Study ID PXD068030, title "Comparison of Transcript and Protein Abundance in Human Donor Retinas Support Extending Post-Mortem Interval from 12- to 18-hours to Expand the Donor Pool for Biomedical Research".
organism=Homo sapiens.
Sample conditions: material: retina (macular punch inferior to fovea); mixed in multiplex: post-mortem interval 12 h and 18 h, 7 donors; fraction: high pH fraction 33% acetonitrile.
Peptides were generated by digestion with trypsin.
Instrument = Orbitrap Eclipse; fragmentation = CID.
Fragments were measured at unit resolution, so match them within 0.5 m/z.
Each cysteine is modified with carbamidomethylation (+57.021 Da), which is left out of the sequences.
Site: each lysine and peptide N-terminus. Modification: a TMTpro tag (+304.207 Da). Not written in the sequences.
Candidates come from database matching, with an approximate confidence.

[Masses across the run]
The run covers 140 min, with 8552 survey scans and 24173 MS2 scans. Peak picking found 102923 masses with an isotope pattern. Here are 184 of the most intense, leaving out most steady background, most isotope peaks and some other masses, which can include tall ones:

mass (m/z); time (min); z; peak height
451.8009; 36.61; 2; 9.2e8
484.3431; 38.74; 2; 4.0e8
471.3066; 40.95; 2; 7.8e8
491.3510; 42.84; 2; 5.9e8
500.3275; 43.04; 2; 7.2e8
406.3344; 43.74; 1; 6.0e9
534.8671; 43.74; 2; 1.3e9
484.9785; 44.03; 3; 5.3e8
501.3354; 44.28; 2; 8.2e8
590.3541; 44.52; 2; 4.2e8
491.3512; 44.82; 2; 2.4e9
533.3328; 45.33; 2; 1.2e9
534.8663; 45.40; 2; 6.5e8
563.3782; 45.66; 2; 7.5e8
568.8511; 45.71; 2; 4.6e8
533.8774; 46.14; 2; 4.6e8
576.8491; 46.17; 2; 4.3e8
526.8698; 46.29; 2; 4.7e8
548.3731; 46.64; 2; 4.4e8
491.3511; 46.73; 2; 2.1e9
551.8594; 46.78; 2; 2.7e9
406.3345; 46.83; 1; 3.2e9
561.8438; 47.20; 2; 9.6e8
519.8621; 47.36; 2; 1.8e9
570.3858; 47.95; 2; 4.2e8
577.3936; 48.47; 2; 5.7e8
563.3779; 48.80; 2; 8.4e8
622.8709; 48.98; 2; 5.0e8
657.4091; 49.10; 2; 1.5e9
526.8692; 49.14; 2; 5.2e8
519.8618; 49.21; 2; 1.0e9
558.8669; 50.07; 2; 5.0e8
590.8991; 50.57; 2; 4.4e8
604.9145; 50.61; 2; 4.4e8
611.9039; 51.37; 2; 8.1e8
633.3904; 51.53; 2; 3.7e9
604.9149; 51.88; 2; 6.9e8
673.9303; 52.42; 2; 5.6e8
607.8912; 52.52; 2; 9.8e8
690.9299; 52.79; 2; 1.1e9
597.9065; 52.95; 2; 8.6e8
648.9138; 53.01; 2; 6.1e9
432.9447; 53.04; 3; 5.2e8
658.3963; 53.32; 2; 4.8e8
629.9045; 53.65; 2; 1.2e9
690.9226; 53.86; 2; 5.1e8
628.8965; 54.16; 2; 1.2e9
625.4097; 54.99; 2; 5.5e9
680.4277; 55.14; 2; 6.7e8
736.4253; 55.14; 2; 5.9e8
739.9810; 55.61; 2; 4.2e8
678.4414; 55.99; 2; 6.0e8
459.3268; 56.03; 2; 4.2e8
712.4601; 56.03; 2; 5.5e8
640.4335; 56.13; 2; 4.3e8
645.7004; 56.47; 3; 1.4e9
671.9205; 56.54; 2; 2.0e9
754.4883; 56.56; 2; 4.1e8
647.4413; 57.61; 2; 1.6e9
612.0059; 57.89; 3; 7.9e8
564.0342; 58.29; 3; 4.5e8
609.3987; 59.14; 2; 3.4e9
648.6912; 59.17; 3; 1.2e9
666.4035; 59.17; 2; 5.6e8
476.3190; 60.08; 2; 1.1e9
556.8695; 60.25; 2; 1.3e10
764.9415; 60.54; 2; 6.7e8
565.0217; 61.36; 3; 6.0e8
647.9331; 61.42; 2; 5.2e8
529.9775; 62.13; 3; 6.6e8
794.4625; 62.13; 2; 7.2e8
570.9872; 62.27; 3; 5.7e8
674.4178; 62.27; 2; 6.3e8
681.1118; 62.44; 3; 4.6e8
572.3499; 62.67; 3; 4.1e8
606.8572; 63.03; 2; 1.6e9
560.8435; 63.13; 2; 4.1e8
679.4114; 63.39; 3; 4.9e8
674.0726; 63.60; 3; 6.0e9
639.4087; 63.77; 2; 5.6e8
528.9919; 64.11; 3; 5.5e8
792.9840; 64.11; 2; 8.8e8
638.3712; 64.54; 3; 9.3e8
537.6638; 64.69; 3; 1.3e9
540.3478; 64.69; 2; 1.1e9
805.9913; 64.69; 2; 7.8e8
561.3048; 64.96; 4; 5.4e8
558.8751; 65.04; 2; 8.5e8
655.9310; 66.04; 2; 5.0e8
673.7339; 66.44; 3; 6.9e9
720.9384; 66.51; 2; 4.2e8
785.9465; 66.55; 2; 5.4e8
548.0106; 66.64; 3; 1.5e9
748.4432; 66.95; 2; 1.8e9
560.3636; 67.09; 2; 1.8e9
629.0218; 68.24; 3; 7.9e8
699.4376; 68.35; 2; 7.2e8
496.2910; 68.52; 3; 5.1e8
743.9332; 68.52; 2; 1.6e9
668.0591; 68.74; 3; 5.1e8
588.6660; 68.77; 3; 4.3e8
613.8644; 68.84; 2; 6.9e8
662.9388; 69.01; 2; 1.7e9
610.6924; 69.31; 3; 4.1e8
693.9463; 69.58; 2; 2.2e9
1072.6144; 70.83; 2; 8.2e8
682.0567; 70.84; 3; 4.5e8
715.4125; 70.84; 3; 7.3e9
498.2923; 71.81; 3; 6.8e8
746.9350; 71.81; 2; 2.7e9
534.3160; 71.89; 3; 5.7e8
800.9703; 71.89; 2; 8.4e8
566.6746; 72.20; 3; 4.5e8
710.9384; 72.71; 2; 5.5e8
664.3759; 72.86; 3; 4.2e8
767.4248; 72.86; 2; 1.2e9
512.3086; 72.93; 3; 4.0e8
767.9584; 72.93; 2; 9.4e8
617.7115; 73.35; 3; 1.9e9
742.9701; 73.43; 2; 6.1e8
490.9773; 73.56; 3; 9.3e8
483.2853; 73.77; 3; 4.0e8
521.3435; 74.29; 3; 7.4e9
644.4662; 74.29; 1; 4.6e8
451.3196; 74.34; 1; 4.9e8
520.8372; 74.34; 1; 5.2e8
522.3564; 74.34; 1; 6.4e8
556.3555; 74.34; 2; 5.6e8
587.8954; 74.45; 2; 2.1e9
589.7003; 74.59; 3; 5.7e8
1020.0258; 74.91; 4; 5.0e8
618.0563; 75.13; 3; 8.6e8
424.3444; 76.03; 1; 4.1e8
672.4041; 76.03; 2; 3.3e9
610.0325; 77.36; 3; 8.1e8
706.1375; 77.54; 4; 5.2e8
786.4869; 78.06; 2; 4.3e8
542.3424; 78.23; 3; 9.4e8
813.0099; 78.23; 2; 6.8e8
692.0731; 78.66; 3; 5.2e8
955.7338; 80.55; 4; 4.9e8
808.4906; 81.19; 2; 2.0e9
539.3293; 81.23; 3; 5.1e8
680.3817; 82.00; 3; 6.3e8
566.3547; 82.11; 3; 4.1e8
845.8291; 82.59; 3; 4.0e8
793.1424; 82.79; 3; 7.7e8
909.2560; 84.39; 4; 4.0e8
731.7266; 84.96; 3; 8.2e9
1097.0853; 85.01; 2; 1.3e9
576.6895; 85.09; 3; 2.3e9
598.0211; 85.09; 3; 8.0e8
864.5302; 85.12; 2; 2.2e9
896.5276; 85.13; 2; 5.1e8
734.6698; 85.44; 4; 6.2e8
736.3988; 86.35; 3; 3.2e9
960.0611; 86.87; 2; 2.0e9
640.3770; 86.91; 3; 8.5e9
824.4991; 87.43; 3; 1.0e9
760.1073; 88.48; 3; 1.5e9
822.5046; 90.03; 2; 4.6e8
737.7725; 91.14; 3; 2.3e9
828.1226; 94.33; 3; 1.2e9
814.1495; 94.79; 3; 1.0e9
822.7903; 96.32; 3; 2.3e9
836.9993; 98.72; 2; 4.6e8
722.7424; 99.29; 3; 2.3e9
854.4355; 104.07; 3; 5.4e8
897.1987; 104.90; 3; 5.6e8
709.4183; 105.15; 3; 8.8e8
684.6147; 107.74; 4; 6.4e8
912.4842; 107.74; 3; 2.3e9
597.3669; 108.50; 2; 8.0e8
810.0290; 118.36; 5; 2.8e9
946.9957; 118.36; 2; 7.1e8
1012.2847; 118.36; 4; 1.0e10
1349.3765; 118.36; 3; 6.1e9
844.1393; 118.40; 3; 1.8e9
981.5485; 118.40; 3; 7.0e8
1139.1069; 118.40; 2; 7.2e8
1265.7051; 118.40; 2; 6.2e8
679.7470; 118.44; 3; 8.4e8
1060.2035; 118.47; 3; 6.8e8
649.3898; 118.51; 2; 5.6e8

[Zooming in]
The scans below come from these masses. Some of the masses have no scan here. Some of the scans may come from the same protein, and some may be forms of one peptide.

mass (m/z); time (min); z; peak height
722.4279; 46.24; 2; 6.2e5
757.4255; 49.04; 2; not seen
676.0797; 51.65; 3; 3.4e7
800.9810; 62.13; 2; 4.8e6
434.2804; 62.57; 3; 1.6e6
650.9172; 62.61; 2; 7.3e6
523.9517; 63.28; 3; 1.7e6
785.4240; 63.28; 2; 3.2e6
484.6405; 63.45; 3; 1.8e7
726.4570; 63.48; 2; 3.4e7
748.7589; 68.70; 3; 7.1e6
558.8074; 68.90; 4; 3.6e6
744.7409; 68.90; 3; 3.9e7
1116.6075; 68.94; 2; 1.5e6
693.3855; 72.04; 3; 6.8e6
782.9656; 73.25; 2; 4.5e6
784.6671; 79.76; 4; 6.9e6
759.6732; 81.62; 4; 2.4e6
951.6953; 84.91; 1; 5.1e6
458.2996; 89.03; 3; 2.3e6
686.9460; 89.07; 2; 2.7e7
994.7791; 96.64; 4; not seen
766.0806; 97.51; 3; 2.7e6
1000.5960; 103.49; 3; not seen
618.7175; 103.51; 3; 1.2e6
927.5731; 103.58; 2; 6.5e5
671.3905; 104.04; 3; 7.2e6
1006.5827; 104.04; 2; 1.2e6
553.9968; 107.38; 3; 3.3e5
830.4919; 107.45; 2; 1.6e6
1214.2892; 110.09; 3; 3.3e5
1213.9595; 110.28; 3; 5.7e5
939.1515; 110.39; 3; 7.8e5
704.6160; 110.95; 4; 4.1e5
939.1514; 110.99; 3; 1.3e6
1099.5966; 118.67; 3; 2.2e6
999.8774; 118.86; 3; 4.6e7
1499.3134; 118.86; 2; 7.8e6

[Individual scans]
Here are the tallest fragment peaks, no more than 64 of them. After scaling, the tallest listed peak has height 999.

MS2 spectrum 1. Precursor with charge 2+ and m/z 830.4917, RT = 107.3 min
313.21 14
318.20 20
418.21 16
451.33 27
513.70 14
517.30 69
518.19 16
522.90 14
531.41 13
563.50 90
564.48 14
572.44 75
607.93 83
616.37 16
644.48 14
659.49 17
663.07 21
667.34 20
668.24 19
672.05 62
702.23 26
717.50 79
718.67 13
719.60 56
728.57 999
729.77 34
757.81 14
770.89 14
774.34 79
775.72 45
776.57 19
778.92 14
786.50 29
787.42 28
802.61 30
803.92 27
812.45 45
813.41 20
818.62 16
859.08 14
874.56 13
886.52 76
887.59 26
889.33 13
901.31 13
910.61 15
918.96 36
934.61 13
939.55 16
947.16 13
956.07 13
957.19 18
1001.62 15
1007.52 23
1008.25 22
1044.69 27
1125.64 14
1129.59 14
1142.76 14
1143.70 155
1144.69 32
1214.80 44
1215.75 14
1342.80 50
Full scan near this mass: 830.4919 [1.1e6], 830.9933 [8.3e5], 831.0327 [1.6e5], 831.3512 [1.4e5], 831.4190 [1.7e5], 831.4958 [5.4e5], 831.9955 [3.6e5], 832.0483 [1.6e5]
Labelled peaks:
  318.20 y2+ +LW
  517.30 y4+ +AQ
  717.50 y6+ +TV
  774.34 y7+ +G
  886.52 b5+
  1044.69 b7+ +GT
  1143.70 b8+ +V
  1214.80 b9+ +A
  1342.80 b10+ +Q
  518.19 y4+ isotope
  718.67 y6+ isotope
  887.59 b5+ isotope
  1144.69 b8+ isotope
  1215.75 b9+ isotope
Potential peptides: {"LLQQVGTVAQLW": 0.99}
From: Mitochondrial amidoxime-reducing component 1 (MTARC1, Q5VT66)

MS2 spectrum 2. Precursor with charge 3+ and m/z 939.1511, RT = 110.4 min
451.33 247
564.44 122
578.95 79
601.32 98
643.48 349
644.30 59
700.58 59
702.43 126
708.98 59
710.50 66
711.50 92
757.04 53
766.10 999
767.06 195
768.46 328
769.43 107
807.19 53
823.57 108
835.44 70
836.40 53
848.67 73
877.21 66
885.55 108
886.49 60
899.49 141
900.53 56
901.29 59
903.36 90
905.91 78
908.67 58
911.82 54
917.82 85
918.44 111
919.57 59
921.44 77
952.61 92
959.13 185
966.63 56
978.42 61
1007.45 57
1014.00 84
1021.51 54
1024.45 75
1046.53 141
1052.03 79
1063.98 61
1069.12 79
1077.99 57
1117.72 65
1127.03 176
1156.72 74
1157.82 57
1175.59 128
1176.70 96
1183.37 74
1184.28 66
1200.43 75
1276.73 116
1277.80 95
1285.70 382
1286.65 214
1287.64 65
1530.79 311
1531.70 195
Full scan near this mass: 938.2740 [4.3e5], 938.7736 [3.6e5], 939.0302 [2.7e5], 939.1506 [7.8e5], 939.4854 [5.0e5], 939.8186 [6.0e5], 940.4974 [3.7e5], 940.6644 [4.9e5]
Labelled peaks:
  451.33 y1+ +K
  564.44 y2+ +L
  711.50 y3+ +M(+15.99)
  768.46 y4+ +G
  899.49 y5+ +M
  1046.53 y6+ +F
  643.48 y9++ +PAA
  708.98 y10++ +M
  710.50 b3+ +EYI
  823.57 b4+ +I
  952.61 b5+ +E
  1156.72 b7+ +GF
  885.55 b13++
  959.13 b14++ +F
  1024.45 b15++ +M
  766.10 y11++ or b10++
  1285.70 y9+ or b8+
  1530.79 y11+ or b10+
  769.43 y4+ isotope
  900.53 y5+ isotope
  1157.82 b7+ isotope
Potential peptides: {"EYIIEGFENMPAAFMGM(+15.99)LK": 0.99}
From: Prostaglandin reductase 1 (PTGR1, Q14914)

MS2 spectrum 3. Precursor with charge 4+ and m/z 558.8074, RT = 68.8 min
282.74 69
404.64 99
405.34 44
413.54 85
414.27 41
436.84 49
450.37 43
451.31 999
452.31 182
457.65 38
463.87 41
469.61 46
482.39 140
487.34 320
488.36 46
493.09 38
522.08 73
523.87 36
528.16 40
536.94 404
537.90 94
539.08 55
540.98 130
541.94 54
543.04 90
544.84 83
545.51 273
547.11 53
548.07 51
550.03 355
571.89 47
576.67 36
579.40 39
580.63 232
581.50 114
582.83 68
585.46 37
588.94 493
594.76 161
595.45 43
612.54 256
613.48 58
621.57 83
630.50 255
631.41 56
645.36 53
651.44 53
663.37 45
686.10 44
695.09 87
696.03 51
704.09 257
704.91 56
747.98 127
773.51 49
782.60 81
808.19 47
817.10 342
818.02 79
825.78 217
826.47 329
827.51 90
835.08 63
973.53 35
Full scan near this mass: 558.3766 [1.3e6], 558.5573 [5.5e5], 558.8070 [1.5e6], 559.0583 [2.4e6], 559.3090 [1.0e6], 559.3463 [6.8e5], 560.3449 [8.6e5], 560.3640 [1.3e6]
Labelled peaks:
  451.31 y1+ +K
  651.44 y3+ +SI
  630.50 y9++
  704.09 y10++ +F
  663.37 b4+
  826.47 b5+ +Y
  973.53 b6+ +F
  536.94 b7++ +V
  747.98 b11++
  835.08 b13++ +SS
  645.36 b4-H2O+
  782.60 b12-H2O++
  580.63 b8++ or y8++
  452.31 y1+ isotope
  827.51 b5+ isotope
Potential peptides: {"AISSYFVSTM(+15.99)SSSIK": 0.99}
From: Core histone macro-H2A.1 (MACROH2A1, O75367)

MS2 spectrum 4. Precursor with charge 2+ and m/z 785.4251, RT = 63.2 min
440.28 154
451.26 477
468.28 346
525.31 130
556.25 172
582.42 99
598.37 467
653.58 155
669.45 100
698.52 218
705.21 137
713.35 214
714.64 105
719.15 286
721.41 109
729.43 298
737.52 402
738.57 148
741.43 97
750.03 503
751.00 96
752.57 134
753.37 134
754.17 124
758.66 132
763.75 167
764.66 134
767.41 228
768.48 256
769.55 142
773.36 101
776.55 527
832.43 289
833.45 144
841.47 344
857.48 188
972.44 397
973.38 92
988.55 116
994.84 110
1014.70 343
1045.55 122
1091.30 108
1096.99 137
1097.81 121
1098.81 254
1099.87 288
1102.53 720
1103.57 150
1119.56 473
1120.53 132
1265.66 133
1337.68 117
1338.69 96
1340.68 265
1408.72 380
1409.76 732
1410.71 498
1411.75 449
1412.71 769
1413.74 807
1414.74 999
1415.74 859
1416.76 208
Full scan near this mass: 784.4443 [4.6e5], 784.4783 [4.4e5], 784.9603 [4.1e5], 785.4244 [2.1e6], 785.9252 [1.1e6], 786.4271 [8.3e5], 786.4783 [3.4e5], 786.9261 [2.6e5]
Labelled peaks:
  451.26 y1+ +K
  598.37 y2+ +F
  729.43 y3+ +M
  857.48 y4+ +Q
  988.55 y5+ +M
  1045.55 y6+ +G
  1102.53 y7+ +G
  468.28 b1+ +Y
  525.31 b2+ +G
  582.42 b3+ +G
  713.35 b4+ +M
  841.47 b5+ +Q
  972.44 b6+ +M
  1119.56 b7+ +F
  440.28 a1+
  776.55 precursor-H2O++
  973.38 b6+ isotope
  1103.57 y7+ isotope
  1120.53 b7+ isotope
Potential peptides: {"YGGMQMFK": 0.99}
From: Nuclear receptor ROR-beta (RORB, Q92753)

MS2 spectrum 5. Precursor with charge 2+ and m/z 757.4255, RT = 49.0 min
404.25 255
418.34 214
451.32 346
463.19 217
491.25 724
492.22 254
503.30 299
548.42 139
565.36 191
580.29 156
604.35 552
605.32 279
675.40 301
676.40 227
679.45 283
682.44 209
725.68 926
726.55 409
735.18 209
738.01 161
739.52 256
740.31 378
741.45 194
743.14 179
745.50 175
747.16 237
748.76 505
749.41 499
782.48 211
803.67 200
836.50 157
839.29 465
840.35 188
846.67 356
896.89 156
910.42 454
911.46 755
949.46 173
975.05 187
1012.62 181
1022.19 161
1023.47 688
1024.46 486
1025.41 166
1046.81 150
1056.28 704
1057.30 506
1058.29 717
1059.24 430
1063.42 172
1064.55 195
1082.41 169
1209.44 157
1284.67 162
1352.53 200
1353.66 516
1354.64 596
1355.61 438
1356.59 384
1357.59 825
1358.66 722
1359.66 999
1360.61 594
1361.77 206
Labelled peaks:
  451.32 y1+ +K
  565.36 y2+ +N
  679.45 y3+ +N
  839.29 y4+ +C
  910.42 y5+ +A
  1023.47 y6+ +I
  491.25 b1+ +W
  604.35 b2+ +I
  675.40 b3+ +A
  949.46 b5+ +CN
  1063.42 b6+ +N
  463.19 a1+
  748.76 precursor-H2O++
  492.22 b1+ isotope
  605.32 b2+ isotope
  840.35 y4+ isotope
  1024.46 y6+ isotope
Potential peptides: {"WIACNNK": 0.99}
From: Voltage-dependent calcium channel subunit alpha-2/delta-4 (CACNA2D4, Q7Z3S7)

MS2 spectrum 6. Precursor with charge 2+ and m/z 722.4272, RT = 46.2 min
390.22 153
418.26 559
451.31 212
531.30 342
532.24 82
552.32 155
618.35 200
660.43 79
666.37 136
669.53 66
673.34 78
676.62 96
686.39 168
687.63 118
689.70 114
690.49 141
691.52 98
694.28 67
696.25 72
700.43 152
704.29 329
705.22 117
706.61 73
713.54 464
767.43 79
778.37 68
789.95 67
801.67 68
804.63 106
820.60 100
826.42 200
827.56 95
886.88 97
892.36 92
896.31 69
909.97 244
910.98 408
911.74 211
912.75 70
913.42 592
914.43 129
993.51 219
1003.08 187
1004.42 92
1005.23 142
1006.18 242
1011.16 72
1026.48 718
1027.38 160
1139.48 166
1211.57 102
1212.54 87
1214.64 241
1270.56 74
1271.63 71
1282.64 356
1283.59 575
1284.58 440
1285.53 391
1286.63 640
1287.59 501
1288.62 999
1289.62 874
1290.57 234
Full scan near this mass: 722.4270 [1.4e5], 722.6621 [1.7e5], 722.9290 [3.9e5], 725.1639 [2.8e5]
Labelled peaks:
  451.31 y1+ +K
  552.32 y2+ +T
  666.37 y3+ +N
  826.42 y4+ +C
  913.42 y5+ +S
  1026.48 y6+ +L
  418.26 b1+ +L
  531.30 b2+ +L
  618.35 b3+ +S
  778.37 b4+ +C
  892.36 b5+ +N
  993.51 b6+ +T
  896.31 y5-NH3+
  390.22 a1+
  713.54 precursor-H2O++
  532.24 b2+ isotope
  827.56 y4+ isotope
  914.43 y5+ isotope
  1027.38 y6+ isotope
Potential peptides: {"LLSCNTK": 0.99}
From: Ankyrin repeat and SAM domain-containing protein 1A (ANKS1A, Q92625)

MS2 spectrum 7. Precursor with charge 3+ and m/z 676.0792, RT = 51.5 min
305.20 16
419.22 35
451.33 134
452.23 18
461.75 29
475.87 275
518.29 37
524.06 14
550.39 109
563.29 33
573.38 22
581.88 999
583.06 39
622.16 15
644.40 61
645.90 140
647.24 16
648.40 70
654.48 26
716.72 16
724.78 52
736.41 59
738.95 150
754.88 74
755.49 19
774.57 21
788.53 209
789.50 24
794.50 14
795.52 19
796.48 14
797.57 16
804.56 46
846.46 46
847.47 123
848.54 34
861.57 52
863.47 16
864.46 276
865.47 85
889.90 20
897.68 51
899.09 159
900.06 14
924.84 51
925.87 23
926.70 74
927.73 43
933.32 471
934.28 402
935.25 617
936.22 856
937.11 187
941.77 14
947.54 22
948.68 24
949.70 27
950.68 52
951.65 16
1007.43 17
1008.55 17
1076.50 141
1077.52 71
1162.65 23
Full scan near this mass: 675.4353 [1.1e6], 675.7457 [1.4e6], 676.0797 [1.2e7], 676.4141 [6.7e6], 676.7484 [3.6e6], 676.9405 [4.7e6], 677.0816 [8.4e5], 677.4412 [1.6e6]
Labelled peaks:
  451.33 y1+ +K
  550.39 y2+ +V
  736.41 y3+ +W
  864.46 y4+ +Q
  1076.50 y6+ +PD
  754.88 y7++ +K
  804.56 y8++ +V
  419.22 b1+ +N
  518.29 b2+ +V
  950.68 b3+ +K
  475.87 b3++
  1162.65 b5+ +PD
  581.88 b5++
  645.90 b6++ +Q
  738.95 b7++ +W
  788.53 b8++ +V
  847.47 y4-NH3+
  452.23 y1+ isotope
  848.54 y4-NH3+ isotope
  865.47 y4+ isotope
  951.65 b3+ isotope
  1077.52 y6+ isotope
Potential peptides: {"NVKPDQWVK": 0.99}
From: Puromycin-sensitive aminopeptidase (NPEPPS, P55786)

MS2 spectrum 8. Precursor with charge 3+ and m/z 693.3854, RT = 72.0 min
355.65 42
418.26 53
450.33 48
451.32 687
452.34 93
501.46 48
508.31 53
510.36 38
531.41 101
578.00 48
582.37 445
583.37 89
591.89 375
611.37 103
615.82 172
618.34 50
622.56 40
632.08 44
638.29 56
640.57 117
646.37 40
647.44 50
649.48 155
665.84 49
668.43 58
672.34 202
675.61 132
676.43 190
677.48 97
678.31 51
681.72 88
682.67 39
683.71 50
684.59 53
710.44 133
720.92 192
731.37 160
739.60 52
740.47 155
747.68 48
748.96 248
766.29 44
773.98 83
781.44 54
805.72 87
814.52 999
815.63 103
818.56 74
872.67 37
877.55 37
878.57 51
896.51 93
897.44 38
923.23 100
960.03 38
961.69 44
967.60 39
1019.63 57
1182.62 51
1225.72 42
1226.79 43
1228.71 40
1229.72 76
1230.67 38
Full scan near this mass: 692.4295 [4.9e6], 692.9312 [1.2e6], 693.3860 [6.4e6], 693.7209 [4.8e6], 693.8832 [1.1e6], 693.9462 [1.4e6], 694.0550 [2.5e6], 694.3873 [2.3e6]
Labelled peaks:
  451.32 y1+ +K
  582.37 y2+ +M
  710.44 y3+ +Q
  781.44 y4+ +A
  896.51 y5+ +D
  418.26 b1+ +L
  531.41 b2+ +L
  618.34 b3+ +S
  818.56 b5+ +LS
  1019.63 b7+ +SN
  510.36 b7++
  1182.62 b8+ +Y
  591.89 b8++
  649.48 b9++ +D
  748.96 b11++ +AQ
  814.52 b12++ +M
  878.57 y5-H2O+
  640.57 b9-H2O++
  805.72 b12-H2O++
  452.34 y1+ isotope
  583.37 y2+ isotope
  897.44 y5+ isotope
Potential peptides: {"LLSLSSNYDAQMK": 0.99}
From: E3 ubiquitin-protein ligase HACE1 (HACE1, Q8IYU2)

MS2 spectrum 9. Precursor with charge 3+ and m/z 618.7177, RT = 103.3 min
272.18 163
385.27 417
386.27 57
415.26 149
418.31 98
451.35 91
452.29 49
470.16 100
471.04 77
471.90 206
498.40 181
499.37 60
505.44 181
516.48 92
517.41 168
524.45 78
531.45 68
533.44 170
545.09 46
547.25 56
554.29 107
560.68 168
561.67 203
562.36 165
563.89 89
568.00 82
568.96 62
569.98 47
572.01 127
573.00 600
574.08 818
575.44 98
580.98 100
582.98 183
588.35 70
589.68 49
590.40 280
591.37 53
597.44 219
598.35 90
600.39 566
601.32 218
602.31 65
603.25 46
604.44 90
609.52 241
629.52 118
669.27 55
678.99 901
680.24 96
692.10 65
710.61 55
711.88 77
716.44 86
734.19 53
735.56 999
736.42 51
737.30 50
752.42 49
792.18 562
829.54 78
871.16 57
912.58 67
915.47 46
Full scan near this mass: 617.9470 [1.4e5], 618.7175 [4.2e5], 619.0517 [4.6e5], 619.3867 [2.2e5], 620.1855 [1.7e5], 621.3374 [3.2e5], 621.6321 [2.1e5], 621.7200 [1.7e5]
Labelled peaks:
  272.18 y2+ +PR
  385.27 y3+ +L
  498.40 y4+ +L
  597.44 y5+ +V
  710.61 y6+ +L
  912.58 y8+ +DS
  716.44 b5+
  829.54 b6+ +L
  471.90 b7++ +I
  573.00 b9++ +DS
  629.52 b10++ +L
  678.99 b11++ +V
  735.56 b12++ +L
  792.18 b13++ +L
  563.89 b9-H2O++
  386.27 y3+ isotope
  499.37 y4+ isotope
  598.35 y5+ isotope
Potential peptides: {"SGPGLLIDSLVLLPR": 0.90}
From: Laminin subunit beta-2 (LAMB2, P55268)

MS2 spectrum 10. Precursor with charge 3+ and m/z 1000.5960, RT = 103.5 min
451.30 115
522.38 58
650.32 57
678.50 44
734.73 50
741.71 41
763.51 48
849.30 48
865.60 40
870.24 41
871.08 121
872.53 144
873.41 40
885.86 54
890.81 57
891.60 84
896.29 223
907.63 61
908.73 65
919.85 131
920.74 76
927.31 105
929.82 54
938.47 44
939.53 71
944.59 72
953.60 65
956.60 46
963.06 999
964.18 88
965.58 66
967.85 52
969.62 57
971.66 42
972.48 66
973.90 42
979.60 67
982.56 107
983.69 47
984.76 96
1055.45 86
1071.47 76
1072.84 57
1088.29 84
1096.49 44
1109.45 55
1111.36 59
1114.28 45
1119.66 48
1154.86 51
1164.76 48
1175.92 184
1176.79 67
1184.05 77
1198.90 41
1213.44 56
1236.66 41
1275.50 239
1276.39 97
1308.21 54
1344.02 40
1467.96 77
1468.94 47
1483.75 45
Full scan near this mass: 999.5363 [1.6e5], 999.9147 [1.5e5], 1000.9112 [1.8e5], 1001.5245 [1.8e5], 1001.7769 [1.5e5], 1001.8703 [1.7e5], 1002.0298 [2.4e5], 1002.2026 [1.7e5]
Labelled peaks:
  451.30 y1+ +K
  522.38 y2+ +A
  650.32 y3+ +Q
  763.51 y4+ +L
  891.60 y5+ +Q
  1467.96 b10+
  927.31 b13++ +EQQ
  1055.45 b15++ +QQ
  1175.92 b17++ +QL
  871.08 y12-H2O++
  982.56 b14-H2O++ or b14-NH3++
  1468.94 b10+ isotope
Potential peptides: {"QILLLQLDLIEQQQQQLQAK": 0.90}
From: Male-specific lethal 1 homolog (MSL1, Q68DK7)

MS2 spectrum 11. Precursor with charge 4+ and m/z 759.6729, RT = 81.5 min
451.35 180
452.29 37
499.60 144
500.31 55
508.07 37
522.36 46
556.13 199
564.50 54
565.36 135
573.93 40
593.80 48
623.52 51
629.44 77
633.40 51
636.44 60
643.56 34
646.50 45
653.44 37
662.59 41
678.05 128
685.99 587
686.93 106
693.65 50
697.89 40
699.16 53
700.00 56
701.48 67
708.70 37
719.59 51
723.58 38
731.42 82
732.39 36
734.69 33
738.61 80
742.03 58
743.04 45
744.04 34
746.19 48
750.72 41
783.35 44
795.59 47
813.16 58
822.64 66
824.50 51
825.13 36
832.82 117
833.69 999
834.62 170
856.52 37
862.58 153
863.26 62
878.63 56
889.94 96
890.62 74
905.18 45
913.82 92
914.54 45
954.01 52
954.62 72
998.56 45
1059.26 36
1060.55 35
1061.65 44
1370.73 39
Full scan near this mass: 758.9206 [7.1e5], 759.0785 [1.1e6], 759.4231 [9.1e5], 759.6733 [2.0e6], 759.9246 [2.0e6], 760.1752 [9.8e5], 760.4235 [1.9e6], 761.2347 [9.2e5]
Labelled peaks:
  451.35 y1+ +K
  678.05 y6++
  833.69 y9++ +PTL
  783.35 b4+
  998.56 b7+ +SAG
  565.36 b8++ +M
  1370.73 b10+ +QL
  685.99 b10++
  499.60 y3++ or b7++
  556.13 y4++ or y9+++
  889.94 y10++ or b14-H2O++
  452.29 y1+ isotope
Potential peptides: {"EAMFSAGMQLPTLDEINKK": 0.99}
From: RNA polymerase-associated protein RTF1 homolog (RTF1, Q92541)

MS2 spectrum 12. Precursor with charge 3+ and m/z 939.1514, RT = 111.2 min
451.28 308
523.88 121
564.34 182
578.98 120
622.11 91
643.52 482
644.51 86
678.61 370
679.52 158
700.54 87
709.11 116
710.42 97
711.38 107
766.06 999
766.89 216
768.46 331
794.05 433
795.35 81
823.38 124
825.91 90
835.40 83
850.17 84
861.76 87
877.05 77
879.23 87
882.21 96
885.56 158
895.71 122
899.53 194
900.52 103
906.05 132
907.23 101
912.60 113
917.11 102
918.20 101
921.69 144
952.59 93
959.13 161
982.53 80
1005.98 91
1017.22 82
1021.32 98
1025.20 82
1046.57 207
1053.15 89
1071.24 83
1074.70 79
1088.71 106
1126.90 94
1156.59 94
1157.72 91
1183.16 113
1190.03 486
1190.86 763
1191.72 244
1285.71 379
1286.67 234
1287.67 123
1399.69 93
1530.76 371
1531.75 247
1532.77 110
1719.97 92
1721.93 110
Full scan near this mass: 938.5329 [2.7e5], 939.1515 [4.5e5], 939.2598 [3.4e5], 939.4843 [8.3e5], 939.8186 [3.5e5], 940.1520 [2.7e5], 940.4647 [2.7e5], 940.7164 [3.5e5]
The same precursor as scan 2. Shared peaks include that scan's y1+, y2+, y3+, y4+, y5+, y6+, y9++ and y10++.
Labelled peaks:
  451.28 y1+ +K
  564.34 y2+ +L
  711.38 y3+ +M(+15.99)
  768.46 y4+ +G
  899.53 y5+ +M
  1046.57 y6+ +F
  523.88 y6++
  643.52 y9++ +PAA
  709.11 y10++ +M
  710.42 b3+ +EYI
  823.38 b4+ +I
  952.59 b5+ +E
  1156.59 b7+ +GF
  578.98 b7++
  1399.69 b9+ +EN
  700.54 b9++
  850.17 b12++ +MPA
  885.56 b13++ +A
  959.13 b14++ +F
  1053.15 b16++ +MG
  766.06 y11++ or b10++
  1285.71 y9+ or b8+
  1530.76 y11+ or b10+
  900.52 y5+ isotope
Potential peptides: {"EYIIEGFENMPAAFMGM(+15.99)LK": 0.98}
From: Prostaglandin reductase 1 (PTGR1, Q14914)

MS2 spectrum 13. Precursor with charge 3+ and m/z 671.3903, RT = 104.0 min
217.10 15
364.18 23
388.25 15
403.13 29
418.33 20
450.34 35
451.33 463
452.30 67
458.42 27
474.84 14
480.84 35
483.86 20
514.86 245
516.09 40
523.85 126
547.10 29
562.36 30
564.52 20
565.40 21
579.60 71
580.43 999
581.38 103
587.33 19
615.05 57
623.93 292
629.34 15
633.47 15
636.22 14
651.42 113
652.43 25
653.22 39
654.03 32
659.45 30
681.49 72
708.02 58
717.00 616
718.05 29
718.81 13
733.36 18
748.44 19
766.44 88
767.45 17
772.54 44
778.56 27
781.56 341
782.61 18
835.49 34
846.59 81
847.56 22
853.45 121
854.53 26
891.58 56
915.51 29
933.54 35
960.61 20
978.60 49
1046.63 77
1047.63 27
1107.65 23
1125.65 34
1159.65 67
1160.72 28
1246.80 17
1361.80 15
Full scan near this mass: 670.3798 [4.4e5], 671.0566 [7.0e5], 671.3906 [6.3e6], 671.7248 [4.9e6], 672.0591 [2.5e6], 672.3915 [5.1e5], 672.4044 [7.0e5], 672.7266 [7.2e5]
Labelled peaks:
  451.33 y1+ +K
  651.42 y3+ +AE
  766.44 y4+ +D
  853.45 y5+ +S
  483.86 y6++ +L
  418.33 b1+ +L
  846.59 b4+ +EWL
  933.54 b5+ +S
  1046.63 b6+ +L
  523.85 b6++
  1159.65 b7+ +L
  1246.80 b8+ +S
  623.93 b8++
  1361.80 b9+ +D
  681.49 b9++
  717.00 b10++ +A
  781.56 b11++ +E
  562.36 y2-H2O+
  835.49 y5-H2O+
  915.51 b5-H2O+
  514.86 b6-H2O++
  615.05 b8-H2O++
  708.02 b10-H2O++
  772.54 b11-H2O++
  580.43 y2+ or b7++
  452.30 y1+ isotope
  652.43 y3+ isotope
  767.45 y4+ isotope
  847.56 b4+ isotope
  854.53 y5+ isotope
  1047.63 b6+ isotope
  1160.72 b7+ isotope
Potential peptides: {"LEWLSLLSDAEK": 0.99}
From: Extended synaptotagmin-1 (ESYT1, Q9BSJ8)

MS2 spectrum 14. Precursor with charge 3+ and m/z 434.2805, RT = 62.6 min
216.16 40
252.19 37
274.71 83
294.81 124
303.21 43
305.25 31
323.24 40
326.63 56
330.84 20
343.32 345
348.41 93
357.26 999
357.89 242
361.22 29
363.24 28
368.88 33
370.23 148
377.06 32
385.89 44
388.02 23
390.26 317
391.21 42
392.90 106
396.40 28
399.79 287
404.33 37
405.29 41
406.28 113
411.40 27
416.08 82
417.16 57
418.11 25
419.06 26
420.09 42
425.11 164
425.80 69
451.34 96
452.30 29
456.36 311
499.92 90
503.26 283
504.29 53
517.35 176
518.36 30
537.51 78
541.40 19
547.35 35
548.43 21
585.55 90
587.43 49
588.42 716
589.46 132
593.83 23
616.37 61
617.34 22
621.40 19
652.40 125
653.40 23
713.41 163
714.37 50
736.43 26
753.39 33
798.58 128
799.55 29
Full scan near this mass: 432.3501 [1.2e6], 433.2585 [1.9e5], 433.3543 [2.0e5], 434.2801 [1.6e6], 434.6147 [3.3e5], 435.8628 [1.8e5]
Labelled peaks:
  303.21 y2+ +QR
  390.26 y3+ +S
  503.26 y4+ +L
  252.19 y4++
  616.37 y5+ +L
  713.41 y6+ +P
  357.26 y6++
  392.90 y7++ +A
  404.33 b1+ +V
  517.35 b2+ +I
  588.42 b3+ +A
  294.81 b3++
  343.32 b4++ +P
  798.58 b5+ +L
  399.79 b5++
  456.36 b6++ +L
  499.92 b7++ +S
  348.41 y6-H2O++
  391.21 y3+ isotope
  504.29 y4+ isotope
  518.36 b2+ isotope
  589.46 b3+ isotope
  617.34 y5+ isotope
  714.37 y6+ isotope
  799.55 b5+ isotope
Potential peptides: {"VIAPLLSQR": 0.99}
From: Inward rectifier potassium channel 13 (KCNJ13, O60928)

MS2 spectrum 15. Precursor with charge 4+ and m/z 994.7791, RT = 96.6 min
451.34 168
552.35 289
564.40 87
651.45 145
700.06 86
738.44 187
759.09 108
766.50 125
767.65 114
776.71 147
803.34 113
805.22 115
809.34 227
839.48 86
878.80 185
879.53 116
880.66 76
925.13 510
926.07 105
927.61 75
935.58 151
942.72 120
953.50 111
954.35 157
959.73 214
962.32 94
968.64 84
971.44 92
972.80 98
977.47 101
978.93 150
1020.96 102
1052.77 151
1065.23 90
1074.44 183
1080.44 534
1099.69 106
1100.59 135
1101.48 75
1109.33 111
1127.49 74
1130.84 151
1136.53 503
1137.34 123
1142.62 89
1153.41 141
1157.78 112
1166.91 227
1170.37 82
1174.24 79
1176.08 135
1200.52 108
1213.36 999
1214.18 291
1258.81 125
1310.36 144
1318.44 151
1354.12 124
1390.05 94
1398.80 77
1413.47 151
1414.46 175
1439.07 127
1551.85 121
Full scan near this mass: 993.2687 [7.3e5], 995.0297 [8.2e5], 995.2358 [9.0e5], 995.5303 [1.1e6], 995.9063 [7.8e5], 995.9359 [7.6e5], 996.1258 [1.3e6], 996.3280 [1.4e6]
Labelled peaks:
  451.34 y1+ +K
  552.35 y2+ +T
  738.44 y3+ +W
  839.48 y4+ +T
  953.50 y5+ +N
  1100.59 y6+ +M(+15.99)
  1551.85 y11+
  776.71 y11++
  925.13 b14++
  968.64 b15++ +S
  1213.36 b17++ +GK
  1318.44 b19++ +PI
  1354.12 b20++ +A
  1439.07 b22++ +AV
  935.58 y5-H2O+
  1101.48 y6+ isotope
Potential peptides: {"NAATEDLWESLENASGKPIAAVM(+15.99)NTWTK": 0.90}
From: Puromycin-sensitive aminopeptidase (NPEPPS, P55786)

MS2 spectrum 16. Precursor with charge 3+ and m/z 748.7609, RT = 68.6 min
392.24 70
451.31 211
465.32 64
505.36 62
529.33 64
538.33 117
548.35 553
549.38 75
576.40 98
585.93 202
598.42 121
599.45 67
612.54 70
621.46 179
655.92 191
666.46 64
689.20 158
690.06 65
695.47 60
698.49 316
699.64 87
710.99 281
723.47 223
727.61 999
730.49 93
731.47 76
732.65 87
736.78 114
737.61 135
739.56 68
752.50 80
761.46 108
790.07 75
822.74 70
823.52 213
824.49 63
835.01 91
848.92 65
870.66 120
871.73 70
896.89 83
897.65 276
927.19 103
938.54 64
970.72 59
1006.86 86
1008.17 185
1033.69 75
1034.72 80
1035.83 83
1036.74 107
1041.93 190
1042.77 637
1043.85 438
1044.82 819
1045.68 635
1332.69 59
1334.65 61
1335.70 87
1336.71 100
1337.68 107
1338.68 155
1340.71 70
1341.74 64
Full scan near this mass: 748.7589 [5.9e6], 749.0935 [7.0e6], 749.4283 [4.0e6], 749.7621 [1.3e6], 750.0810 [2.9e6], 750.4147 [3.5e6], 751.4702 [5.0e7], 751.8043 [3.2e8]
Labelled peaks:
  451.31 y1+ +K
  548.35 y2+ +P
  695.47 y3+ +F
  752.50 y4+ +G
  1337.68 y10+
  761.46 y12++ +PS
  835.01 y13++ +F
  870.66 y14++ +A
  927.19 y15++ +I
  392.24 b1+ +S
  505.36 b2+ +I
  576.40 b3+ +A
  723.47 b4+ +F
  689.20 b11++
  848.92 b14++ +N(+0.98)GF
  897.65 b15++ +P
  549.38 y2+ isotope
Potential peptides: {"SIAFPSIGSGRN(+0.98)GFPK": 0.90}
From: Core histone macro-H2A.1 (MACROH2A1, O75367)

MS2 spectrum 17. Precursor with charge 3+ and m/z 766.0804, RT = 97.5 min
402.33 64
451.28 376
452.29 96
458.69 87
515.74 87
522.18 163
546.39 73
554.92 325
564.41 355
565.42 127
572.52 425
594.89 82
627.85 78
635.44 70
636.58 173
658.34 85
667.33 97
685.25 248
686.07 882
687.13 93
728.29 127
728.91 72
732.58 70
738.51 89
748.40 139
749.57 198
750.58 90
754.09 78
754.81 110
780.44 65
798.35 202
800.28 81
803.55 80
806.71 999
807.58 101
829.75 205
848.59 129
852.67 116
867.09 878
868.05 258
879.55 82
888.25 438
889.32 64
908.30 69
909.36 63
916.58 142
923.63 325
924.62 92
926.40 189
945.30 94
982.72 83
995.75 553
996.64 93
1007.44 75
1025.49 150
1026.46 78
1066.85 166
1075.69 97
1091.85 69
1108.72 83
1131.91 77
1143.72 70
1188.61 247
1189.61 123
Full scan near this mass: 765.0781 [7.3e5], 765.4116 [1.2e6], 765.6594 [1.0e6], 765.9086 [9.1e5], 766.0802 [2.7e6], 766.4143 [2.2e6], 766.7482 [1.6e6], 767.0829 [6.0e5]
Labelled peaks:
  522.18 y4+
  685.25 y5+ +Y
  798.35 y6+ +I
  926.40 y7+ +Q
  1025.49 y8+ +V
  732.58 b4+
  803.55 b5+ +A
  402.33 b5++
  916.58 b6+ +I
  1143.72 b8+ +NL
  572.52 b8++
  636.58 b9++ +Q
  686.07 b10++ +V
  806.71 b12++ +QI
  888.25 b13++ +Y
  945.30 b14++ +N
  995.75 b15++ +T
  1075.69 b16++ +C
  780.44 y6-H2O+
  908.30 y7-H2O+
  1007.44 y8-H2O+
  1026.46 y8+ isotope
Potential peptides: {"SVLQAINLQVQIYNTCQ": 0.90}
From: Laminin subunit beta-2 (LAMB2, P55268)

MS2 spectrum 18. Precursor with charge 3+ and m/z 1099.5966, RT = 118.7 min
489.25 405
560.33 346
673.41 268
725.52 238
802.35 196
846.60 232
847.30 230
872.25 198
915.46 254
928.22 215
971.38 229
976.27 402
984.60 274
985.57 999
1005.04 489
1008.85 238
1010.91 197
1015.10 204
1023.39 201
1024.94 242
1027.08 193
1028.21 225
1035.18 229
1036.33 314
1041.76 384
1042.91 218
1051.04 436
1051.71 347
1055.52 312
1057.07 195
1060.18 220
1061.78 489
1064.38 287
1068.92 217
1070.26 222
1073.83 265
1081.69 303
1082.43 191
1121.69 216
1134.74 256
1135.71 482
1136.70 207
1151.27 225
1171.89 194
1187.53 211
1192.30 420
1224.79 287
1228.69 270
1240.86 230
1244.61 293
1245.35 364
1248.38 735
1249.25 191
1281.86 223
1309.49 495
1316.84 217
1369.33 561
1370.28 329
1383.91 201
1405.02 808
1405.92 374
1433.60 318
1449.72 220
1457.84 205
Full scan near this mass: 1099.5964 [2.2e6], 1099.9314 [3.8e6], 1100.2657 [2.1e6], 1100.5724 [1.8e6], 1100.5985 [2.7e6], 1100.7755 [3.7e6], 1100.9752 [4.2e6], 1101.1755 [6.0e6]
Labelled peaks:
  489.25 y5+
  560.33 y6+ +A
  673.41 y7+ +L
  802.35 y8+ +E
  915.46 y9+ +L
  1228.69 y12+ +AEI
  1449.72 b12+
  846.60 b14++ +LE
  928.22 b15++ +Y
  984.60 b16++ +L
  1035.18 b17++ +T
  1248.38 b21++
  1369.33 b23++ +EL
  1405.02 b24++ +A
  1433.60 b25++ +G
  1240.86 y23-H2O++
  1061.78 b8+ or b18-H2O++
Potential peptides: {"IGVGAPVYM(+15.99)AAVLEYLTAEILELAGN(+0.98)AAR": 0.80}
From: Core histone macro-H2A.1 (MACROH2A1, O75367), if the peptide is right

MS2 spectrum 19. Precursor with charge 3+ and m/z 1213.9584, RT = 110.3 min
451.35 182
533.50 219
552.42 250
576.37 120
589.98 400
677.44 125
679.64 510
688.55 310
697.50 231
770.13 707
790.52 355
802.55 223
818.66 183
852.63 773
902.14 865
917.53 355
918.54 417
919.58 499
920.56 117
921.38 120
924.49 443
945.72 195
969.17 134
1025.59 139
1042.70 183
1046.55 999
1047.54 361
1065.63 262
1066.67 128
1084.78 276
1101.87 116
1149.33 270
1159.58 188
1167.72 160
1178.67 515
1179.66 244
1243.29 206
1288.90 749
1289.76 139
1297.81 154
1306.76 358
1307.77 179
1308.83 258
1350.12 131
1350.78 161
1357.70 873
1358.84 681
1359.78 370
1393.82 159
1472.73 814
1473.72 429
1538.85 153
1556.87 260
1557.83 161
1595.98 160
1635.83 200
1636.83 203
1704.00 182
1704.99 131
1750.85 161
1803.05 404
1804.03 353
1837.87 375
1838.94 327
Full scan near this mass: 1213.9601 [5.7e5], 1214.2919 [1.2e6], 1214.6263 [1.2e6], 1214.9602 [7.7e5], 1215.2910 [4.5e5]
Labelled peaks:
  451.35 y1+ +K
  552.42 y2+ +T
  802.55 y4+ +SY
  917.53 y5+ +D
  1046.55 y6+ +E
  1159.58 y7+ +I
  1357.70 y9+ +PT
  679.64 y9++
  1472.73 y10+ +D
  1635.83 y11+ +Y
  818.66 y11++
  1750.85 y12+ +D
  1837.87 y13+ +S
  919.58 y13++
  969.17 y14++ +V
  1042.70 y15++ +F
  1167.72 y17++ +SY
  576.37 b3+ +SAL
  677.44 b4+ +T
  790.52 b5+ +I
  918.54 b6+ +Q
  1065.63 b7+ +F
  533.50 b7++
  1178.67 b8+ +I
  589.98 b8++
  1306.76 b9+ +Q
  1393.82 b10+ +S
  1556.87 b11+ +Y
  1704.00 b12+ +F
  852.63 b12++
  1803.05 b13+ +V
  902.14 b13++
  945.72 b14++ +S
  1084.78 b16++ +DY
  1297.81 b20++
  1538.85 b11-H2O+
  697.50 y3-H2O+ or b10++
  1047.54 y6+ isotope
  1066.67 b7+ isotope
  1179.66 b8+ isotope
  1307.77 b9+ isotope
  1358.84 y9+ isotope
  1473.72 y10+ isotope
  1557.83 b11+ isotope
  1636.83 y11+ isotope
  1704.99 b12+ isotope
  1804.03 b13+ isotope
  1838.94 y13+ isotope
Potential peptides: {"SALTIQFIQSYFVSDYDPTIEDSYTK": 0.99}
From: Ras-related protein R-Ras (RRAS, P10301)

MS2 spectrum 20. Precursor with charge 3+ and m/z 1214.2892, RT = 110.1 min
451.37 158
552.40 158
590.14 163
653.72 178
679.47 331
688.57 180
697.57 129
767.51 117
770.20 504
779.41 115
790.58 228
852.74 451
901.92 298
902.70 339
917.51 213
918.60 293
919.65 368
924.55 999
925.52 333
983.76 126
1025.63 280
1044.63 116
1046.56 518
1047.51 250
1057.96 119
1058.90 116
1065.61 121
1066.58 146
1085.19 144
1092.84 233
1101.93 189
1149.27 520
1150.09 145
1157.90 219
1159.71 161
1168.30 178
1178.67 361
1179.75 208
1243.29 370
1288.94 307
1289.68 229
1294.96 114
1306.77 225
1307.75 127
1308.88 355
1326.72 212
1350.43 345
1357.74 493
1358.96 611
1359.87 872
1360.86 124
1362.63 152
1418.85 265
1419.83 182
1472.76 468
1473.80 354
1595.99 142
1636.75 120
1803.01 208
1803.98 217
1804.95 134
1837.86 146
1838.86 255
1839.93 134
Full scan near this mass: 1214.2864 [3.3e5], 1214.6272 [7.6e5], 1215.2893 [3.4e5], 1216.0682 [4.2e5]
Labelled peaks:
  451.37 y1+ +K
  552.40 y2+ +T
  917.51 y5+ +DSY
  1046.56 y6+ +E
  1159.71 y7+ +I
  1357.74 y9+ +PT
  679.47 y9++
  1472.76 y10+ +D
  1837.86 y13+ +SDY
  919.65 y13++
  790.58 b5+
  918.60 b6+ +Q
  1065.61 b7+ +F
  1178.67 b8+ +I
  1306.77 b9+ +Q
  852.74 b12++ +SYF
  1803.01 b13+ +V
  901.92 b13++
  1362.63 b21++
  1288.94 b20-H2O++
  697.57 b10++ or y3-H2O+
  1047.51 y6+ isotope
  1179.75 b8+ isotope
  1307.75 b9+ isotope
  1473.80 y10+ isotope
  1803.98 b13+ isotope
Potential peptides: {"SALTIQFIQSYFVSDYDPTIEDSYTK selected as M+1": 0.40, "SALTIQ(+0.98)FIQSYFVSDYDPTIEDSYTK": 0.30, "SALTIQFIQ(+0.98)SYFVSDYDPTIEDSYTK": 0.15}
From: Ras-related protein R-Ras (RRAS, P10301)

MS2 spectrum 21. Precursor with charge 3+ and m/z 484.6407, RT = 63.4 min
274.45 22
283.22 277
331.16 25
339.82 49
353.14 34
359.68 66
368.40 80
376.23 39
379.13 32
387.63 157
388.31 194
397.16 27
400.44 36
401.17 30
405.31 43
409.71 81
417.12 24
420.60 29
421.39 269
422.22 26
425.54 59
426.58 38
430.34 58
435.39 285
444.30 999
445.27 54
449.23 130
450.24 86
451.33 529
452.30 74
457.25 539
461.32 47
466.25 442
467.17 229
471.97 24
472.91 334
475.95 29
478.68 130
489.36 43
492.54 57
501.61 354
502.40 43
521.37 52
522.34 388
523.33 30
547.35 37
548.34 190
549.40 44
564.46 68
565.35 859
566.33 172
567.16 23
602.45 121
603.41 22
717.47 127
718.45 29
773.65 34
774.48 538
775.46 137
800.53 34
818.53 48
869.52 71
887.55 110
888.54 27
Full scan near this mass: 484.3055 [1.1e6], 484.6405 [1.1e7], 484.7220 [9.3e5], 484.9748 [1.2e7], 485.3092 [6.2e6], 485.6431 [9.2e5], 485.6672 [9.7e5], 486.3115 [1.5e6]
Labelled peaks:
  451.33 y1+ +K
  565.35 y2+ +N
  283.22 y2++
  368.40 y4++ +GL
  376.23 b1+ +A
  489.36 b2+ +L
  602.45 b3+ +L
  717.47 b4+ +D
  774.48 b5+ +G
  387.63 b5++
  887.55 b6+ +L
  444.30 b6++
  501.61 b7++ +N
  547.35 y2-H2O+
  548.34 y2-NH3+
  869.52 b6-H2O+
  435.39 b6-H2O++
  461.32 a2+
  478.68 precursor-H2O+++
  452.30 y1+ isotope
  549.40 y2-NH3+ isotope
  566.33 y2+ isotope
  603.41 b3+ isotope
  775.46 b5+ isotope
  888.54 b6+ isotope
Potential peptides: {"ALLDGLNK": 0.99}
From: Regulator of G-protein signaling 9-binding protein (RGS9BP, Q6ZS82)

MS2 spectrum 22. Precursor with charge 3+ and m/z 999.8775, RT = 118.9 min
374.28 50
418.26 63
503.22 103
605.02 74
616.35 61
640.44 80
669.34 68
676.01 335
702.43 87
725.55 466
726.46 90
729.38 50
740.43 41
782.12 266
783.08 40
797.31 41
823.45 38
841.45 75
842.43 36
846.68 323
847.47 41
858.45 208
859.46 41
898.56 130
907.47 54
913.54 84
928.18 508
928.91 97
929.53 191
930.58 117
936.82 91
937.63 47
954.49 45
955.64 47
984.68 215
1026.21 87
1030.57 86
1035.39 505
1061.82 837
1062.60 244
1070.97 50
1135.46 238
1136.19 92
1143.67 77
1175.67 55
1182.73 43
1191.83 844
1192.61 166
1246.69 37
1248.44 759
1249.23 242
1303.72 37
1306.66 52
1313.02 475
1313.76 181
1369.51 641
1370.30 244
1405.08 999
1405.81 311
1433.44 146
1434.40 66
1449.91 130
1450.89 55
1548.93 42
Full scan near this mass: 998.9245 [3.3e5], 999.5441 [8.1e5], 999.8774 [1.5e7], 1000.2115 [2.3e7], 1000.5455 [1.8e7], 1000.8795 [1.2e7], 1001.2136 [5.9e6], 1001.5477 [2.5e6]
Labelled peaks:
  374.28 y4+
  503.22 y5+ +E
  616.35 y6+ +L
  729.38 y7+ +I
  858.45 y8+ +E
  929.53 y9+ +A
  1030.57 y10+ +T
  1143.67 y11+ +L
  1306.66 y12+ +Y
  1548.93 y14+ +LE
  418.26 b1+ +I
  702.43 b5+
  898.56 b7+ +PV
  676.01 b11++
  1449.91 b12+ +V
  725.55 b12++
  782.12 b13++ +L
  846.68 b14++ +E
  928.18 b15++ +Y
  984.68 b16++ +L
  1035.39 b17++ +T
  1135.46 b19++ +AE
  1191.83 b20++ +I
  1248.44 b21++ +L
  1313.02 b22++ +E
  1369.51 b23++ +L
  1405.08 b24++ +A
  1433.44 b25++ +G
  841.45 y8-NH3+
  1026.21 b17-H2O++
  1182.73 b20-H2O++
  1303.72 b22-H2O++
  1061.82 b18-H2O++ or b8+
  842.43 y8-NH3+ isotope
  859.46 y8+ isotope
  930.58 y9+ isotope
  1450.89 b12+ isotope
Potential peptides: {"IGVGAPVYM(+15.99)AAVLEYLTAEILELAGN": 0.90}
From: Core histone macro-H2A.1 (MACROH2A1, O75367)

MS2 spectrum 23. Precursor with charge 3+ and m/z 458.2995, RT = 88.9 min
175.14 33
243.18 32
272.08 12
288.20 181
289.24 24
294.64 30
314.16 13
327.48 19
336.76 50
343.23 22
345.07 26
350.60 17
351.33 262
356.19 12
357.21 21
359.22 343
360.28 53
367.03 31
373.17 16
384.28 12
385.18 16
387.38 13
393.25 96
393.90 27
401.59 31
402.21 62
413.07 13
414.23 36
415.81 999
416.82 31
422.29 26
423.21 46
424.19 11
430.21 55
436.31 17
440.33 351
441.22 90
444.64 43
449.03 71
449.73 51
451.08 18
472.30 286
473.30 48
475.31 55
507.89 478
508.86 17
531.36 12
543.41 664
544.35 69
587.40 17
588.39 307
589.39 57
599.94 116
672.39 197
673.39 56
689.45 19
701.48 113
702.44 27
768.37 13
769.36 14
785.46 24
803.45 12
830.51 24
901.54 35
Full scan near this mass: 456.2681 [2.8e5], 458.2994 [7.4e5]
Labelled peaks:
  175.14 y1+ +R
  288.20 y2+ +L
  359.22 y3+ +A
  472.30 y4+ +L
  672.39 y6+ +EA
  336.76 y6++
  785.46 y7+ +L
  393.25 y7++
  449.73 y8++ +L
  475.31 b2+ +AV
  588.39 b3+ +L
  701.48 b4+ +L
  351.33 b4++
  830.51 b5+ +E
  415.81 b5++
  901.54 b6+ +A
  507.89 b7++ +L
  599.94 b9++ +AL
  543.41 y5+ or b8++
  360.28 y3+ isotope
  473.30 y4+ isotope
  589.39 b3+ isotope
  673.39 y6+ isotope
  702.44 b4+ isotope
Potential peptides: {"AVLLEALALR": 0.99}
From: COP9 signalosome complex subunit 7a (COPS7A, Q9UBW8)

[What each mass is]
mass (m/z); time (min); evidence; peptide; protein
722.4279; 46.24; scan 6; LLSCNTK; ANKS1A
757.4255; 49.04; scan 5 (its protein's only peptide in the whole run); WIACNNK; CACNA2D4 (rests on one peptide)
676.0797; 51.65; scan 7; NVKPDQWVK; NPEPPS
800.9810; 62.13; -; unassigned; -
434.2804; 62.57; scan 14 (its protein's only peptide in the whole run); VIAPLLSQR; KCNJ13 (rests on one peptide)
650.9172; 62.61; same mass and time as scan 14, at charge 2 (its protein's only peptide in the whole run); VIAPLLSQR; KCNJ13 (rests on one peptide)
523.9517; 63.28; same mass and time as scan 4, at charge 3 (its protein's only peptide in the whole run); YGGMQMFK; RORB (rests on one peptide)
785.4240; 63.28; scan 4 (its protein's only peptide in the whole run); YGGMQMFK; RORB (rests on one peptide)
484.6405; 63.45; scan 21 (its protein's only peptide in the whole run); ALLDGLNK; RGS9BP (rests on one peptide)
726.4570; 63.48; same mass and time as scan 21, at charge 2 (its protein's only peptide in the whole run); ALLDGLNK; RGS9BP (rests on one peptide)
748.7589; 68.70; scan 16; SIAFPSIGSGRN(+0.98)GFPK; MACROH2A1
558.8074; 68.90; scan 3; AISSYFVSTM(+15.99)SSSIK; MACROH2A1
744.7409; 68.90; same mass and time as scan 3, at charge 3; AISSYFVSTM(+15.99)SSSIK; MACROH2A1
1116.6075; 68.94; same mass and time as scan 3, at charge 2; AISSYFVSTM(+15.99)SSSIK; MACROH2A1
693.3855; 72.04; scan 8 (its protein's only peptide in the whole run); LLSLSSNYDAQMK; HACE1 (rests on one peptide)
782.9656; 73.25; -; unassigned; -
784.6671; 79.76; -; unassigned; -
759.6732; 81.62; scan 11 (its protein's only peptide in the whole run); EAMFSAGMQLPTLDEINKK; RTF1 (rests on one peptide)
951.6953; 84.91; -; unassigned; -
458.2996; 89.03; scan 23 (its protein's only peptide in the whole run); AVLLEALALR; COPS7A (rests on one peptide)
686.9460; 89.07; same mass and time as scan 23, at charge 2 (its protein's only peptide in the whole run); AVLLEALALR; COPS7A (rests on one peptide)
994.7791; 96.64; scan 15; NAATEDLWESLENASGKPIAAVM(+15.99)NTWTK; NPEPPS
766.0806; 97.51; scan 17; SVLQAINLQVQIYNTCQ; LAMB2
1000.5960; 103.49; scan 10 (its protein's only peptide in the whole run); QILLLQLDLIEQQQQQLQAK; MSL1 (rests on one peptide)
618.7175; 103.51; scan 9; SGPGLLIDSLVLLPR; LAMB2
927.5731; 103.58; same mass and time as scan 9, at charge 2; SGPGLLIDSLVLLPR; LAMB2
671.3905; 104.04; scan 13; LEWLSLLSDAEK; ESYT1
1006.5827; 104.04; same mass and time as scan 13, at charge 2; LEWLSLLSDAEK; ESYT1
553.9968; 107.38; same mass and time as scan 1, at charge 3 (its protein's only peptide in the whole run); LLQQVGTVAQLW; MTARC1 (rests on one peptide)
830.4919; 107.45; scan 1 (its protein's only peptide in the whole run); LLQQVGTVAQLW; MTARC1 (rests on one peptide)
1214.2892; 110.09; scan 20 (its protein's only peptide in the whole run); SALTIQFIQSYFVSDYDPTIEDSYTK selected as M+1 (modification uncertain); RRAS (rests on one peptide)
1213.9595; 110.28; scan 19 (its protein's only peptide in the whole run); SALTIQFIQSYFVSDYDPTIEDSYTK; RRAS (rests on one peptide)
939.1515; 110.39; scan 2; EYIIEGFENMPAAFMGM(+15.99)LK; PTGR1
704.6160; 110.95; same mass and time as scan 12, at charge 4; EYIIEGFENMPAAFMGM(+15.99)LK; PTGR1
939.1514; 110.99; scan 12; EYIIEGFENMPAAFMGM(+15.99)LK; PTGR1
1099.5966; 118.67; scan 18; IGVGAPVYM(+15.99)AAVLEYLTAEILELAGN(+0.98)AAR (uncertain); MACROH2A1, if the peptide is right
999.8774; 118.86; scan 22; IGVGAPVYM(+15.99)AAVLEYLTAEILELAGN; MACROH2A1
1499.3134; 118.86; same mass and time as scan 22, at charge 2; IGVGAPVYM(+15.99)AAVLEYLTAEILELAGN; MACROH2A1

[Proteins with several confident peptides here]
- Scans 3, 16 and 22: 3 peptides of Core histone macro-H2A.1 (MACROH2A1, O75367). These scans cover residues 41-66, 305-320 and 330-344 of its 369 residues. Scan 18 may belong here too.
- Scans 7 and 15: 2 peptides of Puromycin-sensitive aminopeptidase (NPEPPS, P55786). These scans cover residues 472-499 and 572-580 of its 919 residues.
- Scans 9 and 17: 2 peptides of Laminin subunit beta-2 (LAMB2, P55268). These scans cover residues 709-723 and 1782-1798 of its 1798 residues.